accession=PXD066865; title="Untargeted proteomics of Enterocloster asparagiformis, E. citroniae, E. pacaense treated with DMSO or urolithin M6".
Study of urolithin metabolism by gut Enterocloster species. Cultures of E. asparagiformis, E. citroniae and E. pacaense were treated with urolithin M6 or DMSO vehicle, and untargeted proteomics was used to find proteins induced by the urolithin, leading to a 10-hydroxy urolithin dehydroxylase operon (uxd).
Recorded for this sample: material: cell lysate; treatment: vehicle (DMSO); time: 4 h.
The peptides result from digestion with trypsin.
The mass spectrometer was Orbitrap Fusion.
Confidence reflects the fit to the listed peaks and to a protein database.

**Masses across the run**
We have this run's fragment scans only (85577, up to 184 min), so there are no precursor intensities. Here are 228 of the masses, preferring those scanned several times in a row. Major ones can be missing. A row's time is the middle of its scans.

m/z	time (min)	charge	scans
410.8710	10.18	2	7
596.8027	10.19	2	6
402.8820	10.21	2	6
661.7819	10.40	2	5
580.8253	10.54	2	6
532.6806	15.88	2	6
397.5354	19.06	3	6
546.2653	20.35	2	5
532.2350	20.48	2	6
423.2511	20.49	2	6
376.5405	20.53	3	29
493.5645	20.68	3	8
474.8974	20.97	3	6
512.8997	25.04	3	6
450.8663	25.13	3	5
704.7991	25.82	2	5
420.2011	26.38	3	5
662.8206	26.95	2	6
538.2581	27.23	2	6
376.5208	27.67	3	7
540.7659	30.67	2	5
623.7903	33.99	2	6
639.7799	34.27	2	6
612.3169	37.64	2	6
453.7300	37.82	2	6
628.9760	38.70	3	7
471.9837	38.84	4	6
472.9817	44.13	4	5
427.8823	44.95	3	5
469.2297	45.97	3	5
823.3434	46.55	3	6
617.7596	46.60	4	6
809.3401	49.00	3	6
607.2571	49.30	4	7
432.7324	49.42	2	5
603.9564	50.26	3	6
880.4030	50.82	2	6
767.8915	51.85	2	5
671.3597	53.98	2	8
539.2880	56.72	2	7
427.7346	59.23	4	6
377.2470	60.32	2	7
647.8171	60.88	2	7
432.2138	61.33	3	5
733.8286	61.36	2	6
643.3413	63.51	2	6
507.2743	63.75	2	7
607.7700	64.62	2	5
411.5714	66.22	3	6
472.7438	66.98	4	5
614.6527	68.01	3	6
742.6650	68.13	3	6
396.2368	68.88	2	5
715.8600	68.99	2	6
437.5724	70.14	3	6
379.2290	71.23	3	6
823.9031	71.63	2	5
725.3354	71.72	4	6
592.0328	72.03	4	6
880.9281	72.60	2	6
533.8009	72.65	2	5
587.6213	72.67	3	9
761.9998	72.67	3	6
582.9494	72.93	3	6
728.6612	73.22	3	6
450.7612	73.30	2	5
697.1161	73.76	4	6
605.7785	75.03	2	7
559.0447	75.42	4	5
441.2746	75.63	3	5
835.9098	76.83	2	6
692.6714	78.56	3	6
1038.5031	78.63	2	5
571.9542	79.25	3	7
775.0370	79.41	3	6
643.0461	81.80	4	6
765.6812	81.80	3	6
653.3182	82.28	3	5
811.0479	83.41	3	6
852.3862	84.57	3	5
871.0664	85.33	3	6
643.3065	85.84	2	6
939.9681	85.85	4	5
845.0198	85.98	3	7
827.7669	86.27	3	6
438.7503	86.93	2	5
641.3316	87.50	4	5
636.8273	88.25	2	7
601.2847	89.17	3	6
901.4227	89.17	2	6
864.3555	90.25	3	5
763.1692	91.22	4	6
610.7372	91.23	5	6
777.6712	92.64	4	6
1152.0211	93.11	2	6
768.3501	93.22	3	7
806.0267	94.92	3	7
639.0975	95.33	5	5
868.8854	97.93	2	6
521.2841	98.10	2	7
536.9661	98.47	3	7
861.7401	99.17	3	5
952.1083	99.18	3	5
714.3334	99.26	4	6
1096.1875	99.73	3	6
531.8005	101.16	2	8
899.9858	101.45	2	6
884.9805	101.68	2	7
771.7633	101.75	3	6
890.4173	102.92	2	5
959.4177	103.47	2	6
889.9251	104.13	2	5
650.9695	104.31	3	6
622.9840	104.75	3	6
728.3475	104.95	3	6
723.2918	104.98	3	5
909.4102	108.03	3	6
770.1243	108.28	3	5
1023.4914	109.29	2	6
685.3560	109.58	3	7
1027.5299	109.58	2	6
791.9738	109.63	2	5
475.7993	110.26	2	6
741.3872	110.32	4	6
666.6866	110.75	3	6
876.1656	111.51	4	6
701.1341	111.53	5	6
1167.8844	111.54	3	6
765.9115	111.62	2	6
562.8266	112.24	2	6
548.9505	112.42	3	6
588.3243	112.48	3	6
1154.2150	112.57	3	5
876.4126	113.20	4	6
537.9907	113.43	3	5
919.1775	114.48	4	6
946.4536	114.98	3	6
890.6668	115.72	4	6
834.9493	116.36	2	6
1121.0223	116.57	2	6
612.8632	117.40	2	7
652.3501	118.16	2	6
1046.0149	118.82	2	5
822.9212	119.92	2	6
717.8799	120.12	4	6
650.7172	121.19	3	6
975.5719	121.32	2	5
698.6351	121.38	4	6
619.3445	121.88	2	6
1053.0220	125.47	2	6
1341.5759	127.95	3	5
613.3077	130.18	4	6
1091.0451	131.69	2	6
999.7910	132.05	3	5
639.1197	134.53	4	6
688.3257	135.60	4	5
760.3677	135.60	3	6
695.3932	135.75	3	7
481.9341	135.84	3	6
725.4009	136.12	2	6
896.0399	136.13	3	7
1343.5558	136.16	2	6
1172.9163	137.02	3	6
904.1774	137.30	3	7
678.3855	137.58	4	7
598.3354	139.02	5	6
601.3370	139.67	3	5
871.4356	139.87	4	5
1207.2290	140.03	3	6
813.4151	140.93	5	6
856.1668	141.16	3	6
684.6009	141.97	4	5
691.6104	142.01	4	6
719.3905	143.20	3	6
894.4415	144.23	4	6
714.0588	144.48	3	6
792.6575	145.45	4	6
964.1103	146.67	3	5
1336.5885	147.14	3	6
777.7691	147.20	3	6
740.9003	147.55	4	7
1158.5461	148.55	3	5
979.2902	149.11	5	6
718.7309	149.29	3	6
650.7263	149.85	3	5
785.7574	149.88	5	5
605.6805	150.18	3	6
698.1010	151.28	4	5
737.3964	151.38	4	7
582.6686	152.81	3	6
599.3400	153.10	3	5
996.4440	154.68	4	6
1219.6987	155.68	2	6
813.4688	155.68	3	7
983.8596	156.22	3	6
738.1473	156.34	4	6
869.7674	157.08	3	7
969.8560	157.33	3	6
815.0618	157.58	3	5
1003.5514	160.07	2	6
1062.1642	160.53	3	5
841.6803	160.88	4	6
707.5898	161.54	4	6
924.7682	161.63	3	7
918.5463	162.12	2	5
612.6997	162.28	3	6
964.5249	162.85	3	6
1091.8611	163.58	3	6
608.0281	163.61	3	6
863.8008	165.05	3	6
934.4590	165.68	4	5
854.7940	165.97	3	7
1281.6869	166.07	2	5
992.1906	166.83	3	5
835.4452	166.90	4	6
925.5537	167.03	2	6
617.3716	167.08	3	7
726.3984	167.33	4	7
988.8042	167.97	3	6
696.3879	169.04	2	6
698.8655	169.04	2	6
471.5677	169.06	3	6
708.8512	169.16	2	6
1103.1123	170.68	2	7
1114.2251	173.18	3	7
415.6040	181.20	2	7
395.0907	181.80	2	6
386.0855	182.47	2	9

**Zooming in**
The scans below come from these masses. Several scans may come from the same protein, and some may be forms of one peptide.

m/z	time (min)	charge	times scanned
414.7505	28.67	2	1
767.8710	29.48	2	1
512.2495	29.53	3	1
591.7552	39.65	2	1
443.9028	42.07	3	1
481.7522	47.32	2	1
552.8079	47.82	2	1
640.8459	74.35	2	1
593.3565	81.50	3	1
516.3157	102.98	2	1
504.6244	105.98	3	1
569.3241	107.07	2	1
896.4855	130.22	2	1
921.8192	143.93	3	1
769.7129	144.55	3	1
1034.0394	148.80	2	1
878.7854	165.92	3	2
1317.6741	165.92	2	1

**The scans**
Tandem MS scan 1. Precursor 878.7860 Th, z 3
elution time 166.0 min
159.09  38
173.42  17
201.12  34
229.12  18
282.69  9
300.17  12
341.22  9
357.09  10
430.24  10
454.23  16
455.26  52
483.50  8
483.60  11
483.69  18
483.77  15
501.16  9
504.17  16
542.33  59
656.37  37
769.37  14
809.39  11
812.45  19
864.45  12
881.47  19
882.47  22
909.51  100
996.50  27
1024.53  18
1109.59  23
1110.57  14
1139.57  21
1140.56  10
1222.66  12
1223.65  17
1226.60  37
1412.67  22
Peaks accounted for: 542.33 is y6, 656.37 is y7 +N, 812.45 is y9 +GV, 909.51 is y10 +P, 455.26 is y10 2+, 1024.53 is y11 +D, 1139.57 is y12 +D, 1226.60 is y13 +S, 1412.67 is y14 +W, 229.12 is b2 +DI, 769.37 is b7, 882.47 is b8 +I, 996.50 is b9 +N, 1109.59 is b10 +I, 1222.66 is b11 +I, 864.45 is b8-H2O, 201.12 is a2, 300.17 is int. IW, 341.22 is int. LIN, 454.23 is int. PNEL, 504.17 is int. WSDD, 159.09 is Imm-W
Interpretation: DISPNELINIIWSDDPGVNPGGALK, very high
Protein: BTAD domain-containing putative transcriptional regulator (WMQ36_20215, A0ABV1DA91, Enterocloster hominis)

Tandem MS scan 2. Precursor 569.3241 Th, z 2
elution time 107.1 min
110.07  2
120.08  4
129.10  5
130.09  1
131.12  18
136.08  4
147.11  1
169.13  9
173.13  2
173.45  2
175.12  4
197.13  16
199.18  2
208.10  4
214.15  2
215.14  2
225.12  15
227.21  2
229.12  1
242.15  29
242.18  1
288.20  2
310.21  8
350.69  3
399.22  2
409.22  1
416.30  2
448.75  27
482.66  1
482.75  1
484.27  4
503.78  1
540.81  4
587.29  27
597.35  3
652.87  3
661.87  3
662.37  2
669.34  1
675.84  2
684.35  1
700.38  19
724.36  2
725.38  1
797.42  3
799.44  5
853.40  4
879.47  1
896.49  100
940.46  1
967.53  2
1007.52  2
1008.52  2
Peaks accounted for: 175.12 is y1 +R, 587.29 is y4 +PWE, 700.38 is y5 +L, 350.69 is y5 2+, 799.44 is y6 +V, 896.49 is y7 +P, 448.75 is y7 2+, 242.15 is b2 +LQ, 879.47 is y7-NH3, 1007.52 is y8-NH3, 503.78 is y8-H2O 2+, 225.12 is b2-NH3, 214.15 is a2, 169.13 is int. PV-CO, 197.13 is int. PV, 310.21 is int. PVL, 1008.52 is y8-NH3 isotope
Interpretation: LQPVLPWER, high
Protein: BTAD domain-containing putative transcriptional regulator (WMQ36_20215, A0ABV1DA91, Enterocloster hominis)

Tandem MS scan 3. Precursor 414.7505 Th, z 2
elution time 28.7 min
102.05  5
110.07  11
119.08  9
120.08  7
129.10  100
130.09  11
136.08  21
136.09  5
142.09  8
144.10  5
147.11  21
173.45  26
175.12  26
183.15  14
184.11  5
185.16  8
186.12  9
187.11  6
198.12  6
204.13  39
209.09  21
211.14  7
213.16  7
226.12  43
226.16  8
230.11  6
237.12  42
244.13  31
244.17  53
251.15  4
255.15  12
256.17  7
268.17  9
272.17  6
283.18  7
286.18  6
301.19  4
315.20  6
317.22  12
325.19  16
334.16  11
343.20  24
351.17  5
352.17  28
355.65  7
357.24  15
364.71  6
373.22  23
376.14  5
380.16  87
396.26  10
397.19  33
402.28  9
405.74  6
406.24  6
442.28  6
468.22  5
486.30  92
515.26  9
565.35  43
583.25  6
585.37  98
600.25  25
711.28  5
Peaks accounted for: 175.12 is y1 +R, 272.17 is y2 +P, 373.22 is y3 +T, 486.30 is y4 +I, 585.37 is y5 +V, 357.24 is y6 2+ +K, 244.13 is b2 +DK, 343.20 is b3 +V, 255.15 is y2-NH3, 226.12 is b2-H2O, 325.19 is b3-H2O, 315.20 is a3, 405.74 is prec-H2O 2+, 406.24 is prec-NH3 2+
Interpretation: DKVITPR, very high
Protein: Cof-like hydrolase (CLOSTASPAR_02370, C0CZE3, [Clostridium] asparagiforme)

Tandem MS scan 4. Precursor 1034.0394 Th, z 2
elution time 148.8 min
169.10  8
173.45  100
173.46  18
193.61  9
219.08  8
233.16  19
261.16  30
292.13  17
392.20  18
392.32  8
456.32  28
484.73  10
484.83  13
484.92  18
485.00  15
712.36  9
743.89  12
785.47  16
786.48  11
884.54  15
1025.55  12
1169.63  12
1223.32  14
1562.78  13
Peaks accounted for: 456.32 is y4, 785.47 is y7 +TVE, 884.54 is y8 +V, 1562.78 is y14, 261.16 is b2 +FL, 392.20 is b3 +M, 233.16 is a2
Interpretation: FLMLDDGDYLVTVEPLVK, high
Protein: Cof-like hydrolase (CLOSTASPAR_02370, C0CZE3, [Clostridium] asparagiforme)

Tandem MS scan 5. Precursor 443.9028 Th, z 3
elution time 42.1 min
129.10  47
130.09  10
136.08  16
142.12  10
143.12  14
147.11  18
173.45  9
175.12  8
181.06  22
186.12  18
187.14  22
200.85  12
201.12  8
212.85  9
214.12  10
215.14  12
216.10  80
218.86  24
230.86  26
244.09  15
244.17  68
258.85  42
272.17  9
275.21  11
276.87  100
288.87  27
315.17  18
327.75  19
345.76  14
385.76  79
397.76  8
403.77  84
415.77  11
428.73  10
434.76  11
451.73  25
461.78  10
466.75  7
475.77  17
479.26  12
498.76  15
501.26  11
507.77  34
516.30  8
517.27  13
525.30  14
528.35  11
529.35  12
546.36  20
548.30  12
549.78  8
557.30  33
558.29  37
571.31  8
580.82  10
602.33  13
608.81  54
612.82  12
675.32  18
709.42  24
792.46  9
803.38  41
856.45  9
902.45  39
Peaks accounted for: 175.12 is y1 +R, 272.17 is y2 +P, 675.32 is y5 +C[+58.0055]KN, 803.38 is y6 +Q, 902.45 is y7 +V, 451.73 is y7 2+, 501.26 is y8 2+ +V, 558.29 is y9 2+ +N, 608.81 is y10 2+ +T, 215.14 is b2 +IT, 549.78 is y9-NH3 2+, 187.14 is a2
Interpretation: ITNVVQC[+58.0055]KNPR, high; else SQVGTM[+15.9949]YGTLKK isolated at M+1, very low
The fragments do not clearly separate these candidates.
Protein: Aspartate carbamoyltransferase regulatory subunit (ABID13_005376, A0A3E2VGD2, Enterocloster citroniae)

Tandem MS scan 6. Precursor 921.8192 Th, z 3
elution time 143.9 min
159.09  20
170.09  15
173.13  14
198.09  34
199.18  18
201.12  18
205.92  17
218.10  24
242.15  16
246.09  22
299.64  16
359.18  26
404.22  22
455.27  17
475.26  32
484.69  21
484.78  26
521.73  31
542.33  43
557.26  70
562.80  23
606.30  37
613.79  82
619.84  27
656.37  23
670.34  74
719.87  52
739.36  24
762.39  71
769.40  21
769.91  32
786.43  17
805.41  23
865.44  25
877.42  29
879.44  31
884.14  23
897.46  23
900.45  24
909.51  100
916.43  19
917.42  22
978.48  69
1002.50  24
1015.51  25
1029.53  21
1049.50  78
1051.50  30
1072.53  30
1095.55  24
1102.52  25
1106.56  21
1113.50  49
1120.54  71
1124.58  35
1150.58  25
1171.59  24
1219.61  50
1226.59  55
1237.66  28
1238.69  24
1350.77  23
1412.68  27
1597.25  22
Peaks accounted for: 542.33 is y6, 656.37 is y7 +N, 909.51 is y10 +PGV, 455.27 is y10 2+, 1226.59 is y13 +SDD, 613.79 is y13 2+, 1412.68 is y14 +W, 897.46 is b8, 1124.58 is b10 +IN, 562.80 is b10 2+, 1237.66 is b11 +I, 1350.77 is b12 +I, 1106.56 is b10-H2O, 1150.58 is b21-H2O 2+, 242.15 is int. GAL, 159.09 is Imm-W
Interpretation: KDISPNELINIIWSDDPGVNPGGALK isolated at M+1, high
Protein: BTAD domain-containing putative transcriptional regulator (WMQ36_20215, A0ABV1DA91, Enterocloster hominis)

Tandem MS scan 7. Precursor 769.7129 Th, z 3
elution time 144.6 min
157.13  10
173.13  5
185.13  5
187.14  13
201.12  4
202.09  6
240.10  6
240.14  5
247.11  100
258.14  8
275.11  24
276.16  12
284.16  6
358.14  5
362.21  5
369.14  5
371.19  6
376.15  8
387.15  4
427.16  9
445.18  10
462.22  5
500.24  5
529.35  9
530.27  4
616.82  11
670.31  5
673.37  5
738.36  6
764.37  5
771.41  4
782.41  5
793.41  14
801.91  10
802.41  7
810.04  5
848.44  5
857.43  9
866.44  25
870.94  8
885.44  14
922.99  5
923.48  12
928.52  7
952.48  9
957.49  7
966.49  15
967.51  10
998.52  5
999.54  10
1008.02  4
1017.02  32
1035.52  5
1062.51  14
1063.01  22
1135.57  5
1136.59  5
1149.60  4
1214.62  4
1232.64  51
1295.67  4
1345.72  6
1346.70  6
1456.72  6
Peaks accounted for: 276.16 is y2 +EK, 462.22 is y4 +AD, 738.36 is y6 +YL, 885.44 is y7 +F, 998.52 is y8 +I, 1135.57 is y9 +H, 1232.64 is y10 +P, 616.82 is y10 2+, 1345.72 is y11 +L, 673.37 is y11 2+, 801.91 is y13 2+ +QE, 866.44 is y14 2+ +E, 922.99 is y15 2+ +I, 966.49 is y16 2+ +S, 1017.02 is y17 2+ +T, 275.11 is b2 +C[+58.0055]I, 376.15 is b3 +T, 258.14 is y2-H2O, 1214.62 is y10-H2O, 793.41 is y13-NH3 2+, 857.43 is y14-H2O 2+, 957.49 is y16-H2O 2+, 1008.02 is y17-H2O 2+, 358.14 is b3-H2O, 445.18 is b4-H2O, 247.11 is a2, 157.13 is int. LA-CO, 173.13 is int. SI-CO, 185.13 is int. LA, 201.12 is int. SI, 371.19 is int. IEQ, 387.15 is int. EQE, 500.24 is int. IEQE
Interpretation: C[+58.0055]ITSIEQELPHIFYLADEK, high
Protein: Aspartate carbamoyltransferase regulatory subunit (ABID13_005376, A0A3E2VGD2, Enterocloster citroniae)

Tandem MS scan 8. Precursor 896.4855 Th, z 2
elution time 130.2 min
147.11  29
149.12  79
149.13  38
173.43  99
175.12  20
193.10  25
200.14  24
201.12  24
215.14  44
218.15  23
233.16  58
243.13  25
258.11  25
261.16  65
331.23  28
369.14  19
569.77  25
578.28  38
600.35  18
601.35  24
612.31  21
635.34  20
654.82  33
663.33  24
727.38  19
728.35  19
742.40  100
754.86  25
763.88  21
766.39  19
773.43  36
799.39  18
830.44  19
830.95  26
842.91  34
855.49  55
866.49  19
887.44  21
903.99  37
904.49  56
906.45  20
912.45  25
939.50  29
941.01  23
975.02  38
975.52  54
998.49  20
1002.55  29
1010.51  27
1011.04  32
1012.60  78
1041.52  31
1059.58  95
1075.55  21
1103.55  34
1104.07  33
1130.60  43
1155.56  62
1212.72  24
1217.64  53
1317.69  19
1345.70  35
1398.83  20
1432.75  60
Peaks accounted for: 175.12 is y1 +R, 742.40 is y6, 855.49 is y7 +L, 1002.55 is y8 +F, 1059.58 is y9 +G, 1130.60 is y10 +A, 1217.64 is y11 +S, 1345.70 is y13 +GA, 1432.75 is y14 +S, 261.16 is b2 +FI, 233.16 is a2
Interpretation: FIVSGASAGFLPEELVR, very high
Protein: Cyn operon transcriptional activator CynR (cynR, C0D8L7, [Clostridium] asparagiforme)

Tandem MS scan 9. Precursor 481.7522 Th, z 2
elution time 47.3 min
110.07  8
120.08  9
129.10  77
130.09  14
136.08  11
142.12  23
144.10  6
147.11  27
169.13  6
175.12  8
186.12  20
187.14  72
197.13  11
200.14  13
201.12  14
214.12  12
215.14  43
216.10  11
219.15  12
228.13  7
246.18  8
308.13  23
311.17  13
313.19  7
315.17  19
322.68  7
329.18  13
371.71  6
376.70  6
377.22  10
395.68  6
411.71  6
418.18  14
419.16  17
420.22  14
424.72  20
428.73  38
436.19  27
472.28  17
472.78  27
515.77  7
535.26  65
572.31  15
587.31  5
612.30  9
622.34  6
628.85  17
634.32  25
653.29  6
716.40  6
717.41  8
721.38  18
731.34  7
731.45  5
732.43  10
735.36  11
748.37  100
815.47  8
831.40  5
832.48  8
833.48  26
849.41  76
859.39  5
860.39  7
Against scan 5, the neutral mass is about 367.20 Da lighter. Recurring here: scan 5's b2. Shifted by that mass: that scan's y5 to 308.13 (y2 here), y6 to 436.19 (y3 here), y7 to 535.26 (y4 here).
Peaks accounted for: 147.11 is y1 +K, 308.13 is y2 +C[+58.0055], 436.19 is y3 +Q, 535.26 is y4 +V, 634.32 is y5 +V, 748.37 is y6 +N, 849.41 is y7 +T, 215.14 is b2 +IT, 329.18 is b3 +N, 129.10 is y1-H2O, 130.09 is y1-NH3, 418.18 is y3-H2O, 419.16 is y3-NH3, 731.34 is y6-NH3, 831.40 is y7-H2O, 197.13 is b2-H2O, 311.17 is b3-H2O, 187.14 is a2, 186.12 is int. NV-CO, 200.14 is int. VQ-CO, 214.12 is int. NV, 216.10 is int. TN, 228.13 is int. VQ, 313.19 is int. NVV, 315.17 is int. TNV
Interpretation: ITNVVQC[+58.0055]K, high
Protein: Aspartate carbamoyltransferase regulatory subunit (ABID13_005376, A0A3E2VGD2, Enterocloster citroniae)

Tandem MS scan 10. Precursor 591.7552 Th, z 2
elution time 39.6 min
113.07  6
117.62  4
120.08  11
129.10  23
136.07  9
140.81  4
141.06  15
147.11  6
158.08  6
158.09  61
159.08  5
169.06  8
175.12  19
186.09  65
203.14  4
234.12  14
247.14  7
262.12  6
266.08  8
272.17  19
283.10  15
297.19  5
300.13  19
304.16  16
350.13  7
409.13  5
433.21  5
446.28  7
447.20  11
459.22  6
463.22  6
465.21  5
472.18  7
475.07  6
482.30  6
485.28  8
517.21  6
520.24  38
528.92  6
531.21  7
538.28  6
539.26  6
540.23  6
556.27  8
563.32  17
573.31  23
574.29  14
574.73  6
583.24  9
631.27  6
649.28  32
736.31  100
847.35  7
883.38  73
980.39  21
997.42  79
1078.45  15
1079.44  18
Peaks accounted for: 175.12 is y1 +R, 304.16 is y2 +E, 520.24 is y4 +SE, 649.28 is y5 +E, 736.31 is y6 +S, 883.38 is y7 +F, 997.42 is y8 +N, 186.09 is b2 +NA, 300.13 is b3 +N, 447.20 is b4 +F, 631.27 is y5-H2O, 980.39 is y8-NH3, 169.06 is b2-NH3, 283.10 is b3-NH3, 517.21 is b5-NH3, 158.09 is a2, 583.24 is prec-NH3 2+, 234.12 is int. NF-CO, 262.12 is int. NF, 120.08 is Imm-F
Interpretation: NANFSESEER, very high
Protein: AAA+ ATPase domain-containing protein (CLOSTASPAR_01236, C0CW82, [Clostridium] asparagiforme)

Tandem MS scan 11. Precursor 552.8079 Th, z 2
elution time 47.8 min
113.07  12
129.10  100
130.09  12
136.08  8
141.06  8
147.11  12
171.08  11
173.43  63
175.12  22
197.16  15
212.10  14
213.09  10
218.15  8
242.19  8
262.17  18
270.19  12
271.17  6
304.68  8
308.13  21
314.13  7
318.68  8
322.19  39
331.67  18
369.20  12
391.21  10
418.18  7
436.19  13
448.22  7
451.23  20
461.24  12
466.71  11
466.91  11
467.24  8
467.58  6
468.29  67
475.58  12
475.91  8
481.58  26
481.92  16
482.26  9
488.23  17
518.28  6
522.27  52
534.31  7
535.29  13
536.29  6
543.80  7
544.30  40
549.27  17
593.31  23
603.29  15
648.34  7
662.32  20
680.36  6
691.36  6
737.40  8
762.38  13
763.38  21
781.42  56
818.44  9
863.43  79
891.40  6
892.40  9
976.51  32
Peaks accounted for: 147.11 is y1 +K, 308.13 is y2 +C[+58.0055], 436.19 is y3 +Q, 549.27 is y4 +I, 648.34 is y5 +V, 762.38 is y6 +N, 863.43 is y7 +T, 976.51 is y8 +I, 242.19 is b2 +KI, 129.10 is y1-H2O, 130.09 is y1-NH3, 418.18 is y3-H2O, 543.80 is prec-H2O 2+, 544.30 is prec-NH3 2+
Interpretation: KITNVIQC[+58.0055]K, high
Protein: a variant or close relative of Aspartate carbamoyltransferase regulatory subunit (ABID13_005376, A0A3E2VGD2, Enterocloster citroniae)

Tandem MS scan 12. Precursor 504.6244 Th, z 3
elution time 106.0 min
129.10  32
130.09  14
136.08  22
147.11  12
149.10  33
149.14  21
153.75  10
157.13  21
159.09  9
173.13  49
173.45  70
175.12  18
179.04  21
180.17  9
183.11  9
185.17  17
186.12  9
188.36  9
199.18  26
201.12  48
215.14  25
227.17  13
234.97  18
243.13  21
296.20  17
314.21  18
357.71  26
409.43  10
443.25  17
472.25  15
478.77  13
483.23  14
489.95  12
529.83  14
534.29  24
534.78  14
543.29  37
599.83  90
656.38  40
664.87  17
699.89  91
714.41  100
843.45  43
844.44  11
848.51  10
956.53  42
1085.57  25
Peaks accounted for: 175.12 is y1 +R, 714.41 is y5, 357.71 is y5 2+, 843.45 is y6 +E, 956.53 is y7 +I, 478.77 is y7 2+, 1085.57 is y8 +E, 543.29 is y8 2+, 599.83 is y9 2+ +I, 656.38 is y10 2+ +I, 699.89 is y11 2+ +S, 201.12 is b2 +IS, 314.21 is b3 +I, 534.29 is y8-H2O 2+, 534.78 is y8-NH3 2+, 183.11 is b2-H2O, 296.20 is b3-H2O, 173.13 is a2, 199.18 is int. II-CO, 215.14 is int. IE-CO, 227.17 is int. II, 243.13 is int. IE, 443.25 is int. SIIE, 159.09 is Imm-W
Interpretation: ISIIEIEPWKQR, very high
Protein: AAA+ ATPase domain-containing protein (CLOSTASPAR_01236, C0CW82, [Clostridium] asparagiforme)

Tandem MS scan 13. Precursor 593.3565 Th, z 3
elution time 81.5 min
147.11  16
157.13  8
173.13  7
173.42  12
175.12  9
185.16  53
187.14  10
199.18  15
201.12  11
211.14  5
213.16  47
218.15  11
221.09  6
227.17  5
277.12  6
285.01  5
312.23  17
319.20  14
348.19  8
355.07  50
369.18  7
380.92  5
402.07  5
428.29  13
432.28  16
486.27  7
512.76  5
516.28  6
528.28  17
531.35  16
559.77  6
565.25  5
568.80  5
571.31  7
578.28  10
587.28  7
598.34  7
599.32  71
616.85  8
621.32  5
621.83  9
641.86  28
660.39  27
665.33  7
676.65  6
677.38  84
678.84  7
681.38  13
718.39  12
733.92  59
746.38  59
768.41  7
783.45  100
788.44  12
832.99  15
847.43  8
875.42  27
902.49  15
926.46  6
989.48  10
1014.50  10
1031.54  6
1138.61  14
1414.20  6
Peaks accounted for: 147.11 is y1 +K, 218.15 is y2 +A, 428.29 is y4 +PL, 598.34 is y12 2+, 641.86 is y13 2+ +S, 677.38 is y14 2+ +A, 733.92 is y15 2+ +L, 783.45 is y16 2+ +V, 832.99 is y17 2+ +V, 213.16 is b2 +IV, 312.23 is b3 +V, 201.12 is y2-NH3, 185.16 is a2, 211.14 is int. PL
Interpretation: IVVLASGRPTAGVEPLAK, very high
Protein: Cof-like hydrolase (CLOSTASPAR_02370, C0CZE3, [Clostridium] asparagiforme)
Apparently also in the isolation window: RLEEAFENQEVLTAK, charge 3, m/z 592.98; its peaks: 319.20 is y3, 432.28 is y4, 528.28 is b4, 531.35 is y5, 599.32 is b5, 660.39 is y6, 746.38 is b6, 875.42 is b7, 902.49 is y8, 1031.54 is y9

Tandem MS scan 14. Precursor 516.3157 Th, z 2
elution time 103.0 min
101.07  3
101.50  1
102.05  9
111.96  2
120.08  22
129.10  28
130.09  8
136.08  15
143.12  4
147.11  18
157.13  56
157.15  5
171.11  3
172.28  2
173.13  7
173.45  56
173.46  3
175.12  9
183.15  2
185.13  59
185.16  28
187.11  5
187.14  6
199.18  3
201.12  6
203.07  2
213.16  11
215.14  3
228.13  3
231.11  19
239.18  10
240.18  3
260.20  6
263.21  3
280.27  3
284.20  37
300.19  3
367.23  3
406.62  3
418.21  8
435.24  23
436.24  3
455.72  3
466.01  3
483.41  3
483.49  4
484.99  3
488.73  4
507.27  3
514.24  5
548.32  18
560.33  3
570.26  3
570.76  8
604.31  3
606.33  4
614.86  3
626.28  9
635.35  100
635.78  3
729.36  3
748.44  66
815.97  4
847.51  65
Peaks accounted for: 175.12 is y1 +R, 435.24 is y3 +PY, 548.32 is y4 +L, 635.35 is y5 +S, 748.44 is y6 +I, 847.51 is y7 +V, 185.13 is b2 +AI, 284.20 is b3 +V, 418.21 is y3-NH3, 157.13 is a2, 173.13 is int. IS-CO, 185.16 is int. IV-CO, 201.12 is int. IS, 213.16 is int. IV, 300.19 is int. VIS, 136.08 is Imm-Y
Interpretation: AIVISLPYR, very high
Protein: AAA+ ATPase domain-containing protein (CLOSTASPAR_01236, C0CW82, [Clostridium] asparagiforme)

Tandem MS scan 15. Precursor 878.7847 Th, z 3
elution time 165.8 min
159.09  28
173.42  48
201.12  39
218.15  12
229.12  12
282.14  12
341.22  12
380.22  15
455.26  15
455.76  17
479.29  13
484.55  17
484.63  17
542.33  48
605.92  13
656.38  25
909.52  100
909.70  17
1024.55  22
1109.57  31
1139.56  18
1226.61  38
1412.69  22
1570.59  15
Same precursor as scan 1 and at about the same time. Recurring here: scan 1's b10, y6, y7, y10, y10 2+, y12, y13 and y14.
Peaks accounted for: 542.33 is y6, 656.38 is y7 +N, 909.52 is y10 +PGV, 455.26 is y10 2+, 1024.55 is y11 +D, 1139.56 is y12 +D, 1226.61 is y13 +S, 1412.69 is y14 +W, 229.12 is b2 +DI, 1109.57 is b10, 201.12 is a2, 341.22 is int. LIN, 159.09 is Imm-W, 455.76 is y10 2+ isotope
Interpretation: DISPNELINIIWSDDPGVNPGGALK, high
Protein: BTAD domain-containing putative transcriptional regulator (WMQ36_20215, A0ABV1DA91, Enterocloster hominis)

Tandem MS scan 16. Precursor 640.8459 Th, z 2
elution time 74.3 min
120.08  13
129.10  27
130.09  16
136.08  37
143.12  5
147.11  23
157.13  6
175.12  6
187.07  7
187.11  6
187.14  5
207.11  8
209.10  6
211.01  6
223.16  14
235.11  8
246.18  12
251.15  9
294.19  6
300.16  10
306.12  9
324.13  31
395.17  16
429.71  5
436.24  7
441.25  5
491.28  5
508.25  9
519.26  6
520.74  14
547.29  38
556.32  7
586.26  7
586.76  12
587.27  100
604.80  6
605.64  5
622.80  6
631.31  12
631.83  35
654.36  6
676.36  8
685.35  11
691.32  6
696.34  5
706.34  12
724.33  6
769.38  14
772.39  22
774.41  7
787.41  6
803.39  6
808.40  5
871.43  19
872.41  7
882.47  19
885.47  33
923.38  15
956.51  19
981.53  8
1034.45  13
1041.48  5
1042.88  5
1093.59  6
Peaks accounted for: 147.11 is y1 +K, 654.36 is y6, 769.38 is y7 +D, 882.47 is y8 +L, 981.53 is y9 +V, 491.28 is y9 2+, 187.07 is b2 +EG, 300.16 is b3 +I, 129.10 is y1-H2O, 130.09 is y1-NH3, 187.11 is y2-NH3
Interpretation: EGIVLDHIEAGK, high
Protein: Aspartate carbamoyltransferase regulatory subunit (ABID13_005376, A0A3E2VGD2, Enterocloster citroniae)
Apparently also in the isolation window: ADHALSEFYVK, charge 2, m/z 640.32; its peaks: 246.18 is y2, 324.13 is b3, 395.17 is b4, 508.25 is b5, 556.32 is y4, 685.35 is y5, 724.33 is b7, 772.39 is y6, 885.47 is y7, 956.51 is y8, 1034.45 is b9

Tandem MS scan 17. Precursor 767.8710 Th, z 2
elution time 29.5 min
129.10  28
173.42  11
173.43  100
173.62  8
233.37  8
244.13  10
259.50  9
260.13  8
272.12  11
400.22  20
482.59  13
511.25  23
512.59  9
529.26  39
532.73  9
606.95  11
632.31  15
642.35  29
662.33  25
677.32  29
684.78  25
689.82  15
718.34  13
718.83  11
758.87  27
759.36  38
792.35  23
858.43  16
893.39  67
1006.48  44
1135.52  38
Peaks accounted for: 677.32 is y6, 792.35 is y7 +D, 893.39 is y8 +T, 1006.48 is y9 +I, 1135.52 is y10 +E, 632.31 is y11 2+ +K, 689.82 is y12 2+ +D, 718.34 is y13 2+ +G, 272.12 is b3 +VGD, 400.22 is b4 +K, 529.26 is b5 +E, 642.35 is b6 +I, 858.43 is b8 +TD, 511.25 is b5-H2O, 129.10 is a2, 244.13 is a3, 758.87 is prec-H2O 2+, 759.36 is prec-NH3 2+
Interpretation: VGDKEITDNSNQSK, very high
Protein: BTAD domain-containing putative transcriptional regulator (WMQ36_20215, A0ABV1DA91, Enterocloster hominis)

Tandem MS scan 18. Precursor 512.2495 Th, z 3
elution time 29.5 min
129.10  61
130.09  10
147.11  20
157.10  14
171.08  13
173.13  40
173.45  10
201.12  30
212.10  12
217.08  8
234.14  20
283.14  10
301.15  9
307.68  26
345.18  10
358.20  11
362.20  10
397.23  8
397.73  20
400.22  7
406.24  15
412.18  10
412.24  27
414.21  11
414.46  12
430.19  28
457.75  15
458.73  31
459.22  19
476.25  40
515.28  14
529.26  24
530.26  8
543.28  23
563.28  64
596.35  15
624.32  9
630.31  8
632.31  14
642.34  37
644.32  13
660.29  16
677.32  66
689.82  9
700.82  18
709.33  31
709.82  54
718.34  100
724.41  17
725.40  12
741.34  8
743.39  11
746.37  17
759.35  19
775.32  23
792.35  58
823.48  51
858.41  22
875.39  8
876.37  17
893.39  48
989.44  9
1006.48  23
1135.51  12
Same neutral mass as scan 17, at another charge and at about the same time. Shared peaks include that scan's y6, y7, y8, y9, y10, y11 2+, y12 2+ and y13 2+.
Peaks accounted for: 147.11 is y1 +K, 234.14 is y2 +S, 362.20 is y3 +Q, 476.25 is y4 +N, 563.28 is y5 +S, 677.32 is y6 +N, 792.35 is y7 +D, 893.39 is y8 +T, 1006.48 is y9 +I, 1135.51 is y10 +E, 632.31 is y11 2+ +K, 689.82 is y12 2+ +D, 718.34 is y13 2+ +G, 157.10 is b2 +VG, 400.22 is b4 +DK, 529.26 is b5 +E, 642.34 is b6 +I, 743.39 is b7 +T, 130.09 is y1-NH3, 345.18 is y3-NH3, 459.22 is y4-NH3, 660.29 is y6-NH3, 775.32 is y7-NH3, 875.39 is y8-H2O, 876.37 is y8-NH3, 989.44 is y9-NH3, 709.33 is y13-H2O 2+, 709.82 is y13-NH3 2+, 129.10 is a2, 217.08 is int. TD, 301.15 is int. GDK, 430.19 is int. GDKE
Interpretation: VGDKEITDNSNQSK, very high
Protein: BTAD domain-containing putative transcriptional regulator (WMQ36_20215, A0ABV1DA91, Enterocloster hominis)

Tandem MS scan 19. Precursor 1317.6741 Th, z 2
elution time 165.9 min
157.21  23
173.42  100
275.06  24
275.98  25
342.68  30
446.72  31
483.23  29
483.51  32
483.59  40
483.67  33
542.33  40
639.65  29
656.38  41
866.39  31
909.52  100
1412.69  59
Same neutral mass as scan 15, in a different charge state and at about the same time. Shared peaks include scan 15's y6, y7, y10 and y14.
Peaks accounted for: 542.33 is y6, 656.38 is y7 +N, 909.52 is y10 +PGV, 1412.69 is y14
Interpretation: DISPNELINIIWSDDPGVNPGGALK, low
Protein: BTAD domain-containing putative transcriptional regulator (WMQ36_20215, A0ABV1DA91, Enterocloster hominis), if the peptide is right

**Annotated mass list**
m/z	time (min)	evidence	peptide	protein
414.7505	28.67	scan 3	DKVITPR	Cof-like hydrolase (C0CZE3)
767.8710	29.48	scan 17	VGDKEITDNSNQSK	BTAD domain-containing putative transcriptional regulator (A0ABV1DA91)
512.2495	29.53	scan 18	VGDKEITDNSNQSK	BTAD domain-containing putative transcriptional regulator (A0ABV1DA91)
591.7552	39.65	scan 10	NANFSESEER	AAA+ ATPase domain-containing protein (C0CW82)
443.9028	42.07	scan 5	ITNVVQC[+58.0055]KNPR	Aspartate carbamoyltransferase regulatory subunit (A0A3E2VGD2)
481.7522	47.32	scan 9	ITNVVQC[+58.0055]K	Aspartate carbamoyltransferase regulatory subunit (A0A3E2VGD2)
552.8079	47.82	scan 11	KITNVIQC[+58.0055]K	a variant or close relative of Aspartate carbamoyltransferase regulatory subunit (A0A3E2VGD2)
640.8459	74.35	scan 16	EGIVLDHIEAGK	Aspartate carbamoyltransferase regulatory subunit (A0A3E2VGD2)
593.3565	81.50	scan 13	IVVLASGRPTAGVEPLAK	Cof-like hydrolase (C0CZE3)
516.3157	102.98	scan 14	AIVISLPYR	AAA+ ATPase domain-containing protein (C0CW82)
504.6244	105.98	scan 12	ISIIEIEPWKQR	AAA+ ATPase domain-containing protein (C0CW82)
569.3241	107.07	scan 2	LQPVLPWER	BTAD domain-containing putative transcriptional regulator (A0ABV1DA91)
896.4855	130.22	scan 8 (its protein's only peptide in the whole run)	FIVSGASAGFLPEELVR	cynR (rests on one peptide)
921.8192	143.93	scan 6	KDISPNELINIIWSDDPGVNPGGALK isolated at M+1	BTAD domain-containing putative transcriptional regulator (A0ABV1DA91)
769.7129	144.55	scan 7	C[+58.0055]ITSIEQELPHIFYLADEK	Aspartate carbamoyltransferase regulatory subunit (A0A3E2VGD2)
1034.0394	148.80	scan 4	FLMLDDGDYLVTVEPLVK	Cof-like hydrolase (C0CZE3)
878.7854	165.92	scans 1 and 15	DISPNELINIIWSDDPGVNPGGALK	BTAD domain-containing putative transcriptional regulator (A0ABV1DA91)
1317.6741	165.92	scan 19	DISPNELINIIWSDDPGVNPGGALK (uncertain)	BTAD domain-containing putative transcriptional regulator (A0ABV1DA91), if the peptide is right

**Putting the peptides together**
- Scans 1, 2, 6, 15, 17 and 18: 4 peptides of BTAD domain-containing putative transcriptional regulator (WMQ36_20215, A0ABV1DA91, Enterocloster hominis). These scans cover residues 24-37, 52-77 and 396-404 of its 412 residues. Scan 19 may belong here too.
- Scans 3, 4 and 13: 3 peptides of Cof-like hydrolase (CLOSTASPAR_02370, C0CZE3, [Clostridium] asparagiforme). These scans cover residues 19-25, 39-56 and 154-171 of its 270 residues.
- Scans 5, 7, 9, 11 and 16: 5 peptides of Aspartate carbamoyltransferase regulatory subunit (ABID13_005376, A0A3E2VGD2, Enterocloster citroniae) or of its close relatives.
- Scans 10, 12 and 14: 3 peptides of AAA+ ATPase domain-containing protein (CLOSTASPAR_01236, C0CW82, [Clostridium] asparagiforme). These scans cover residues 103-112, 168-176 and 191-202 of its 388 residues.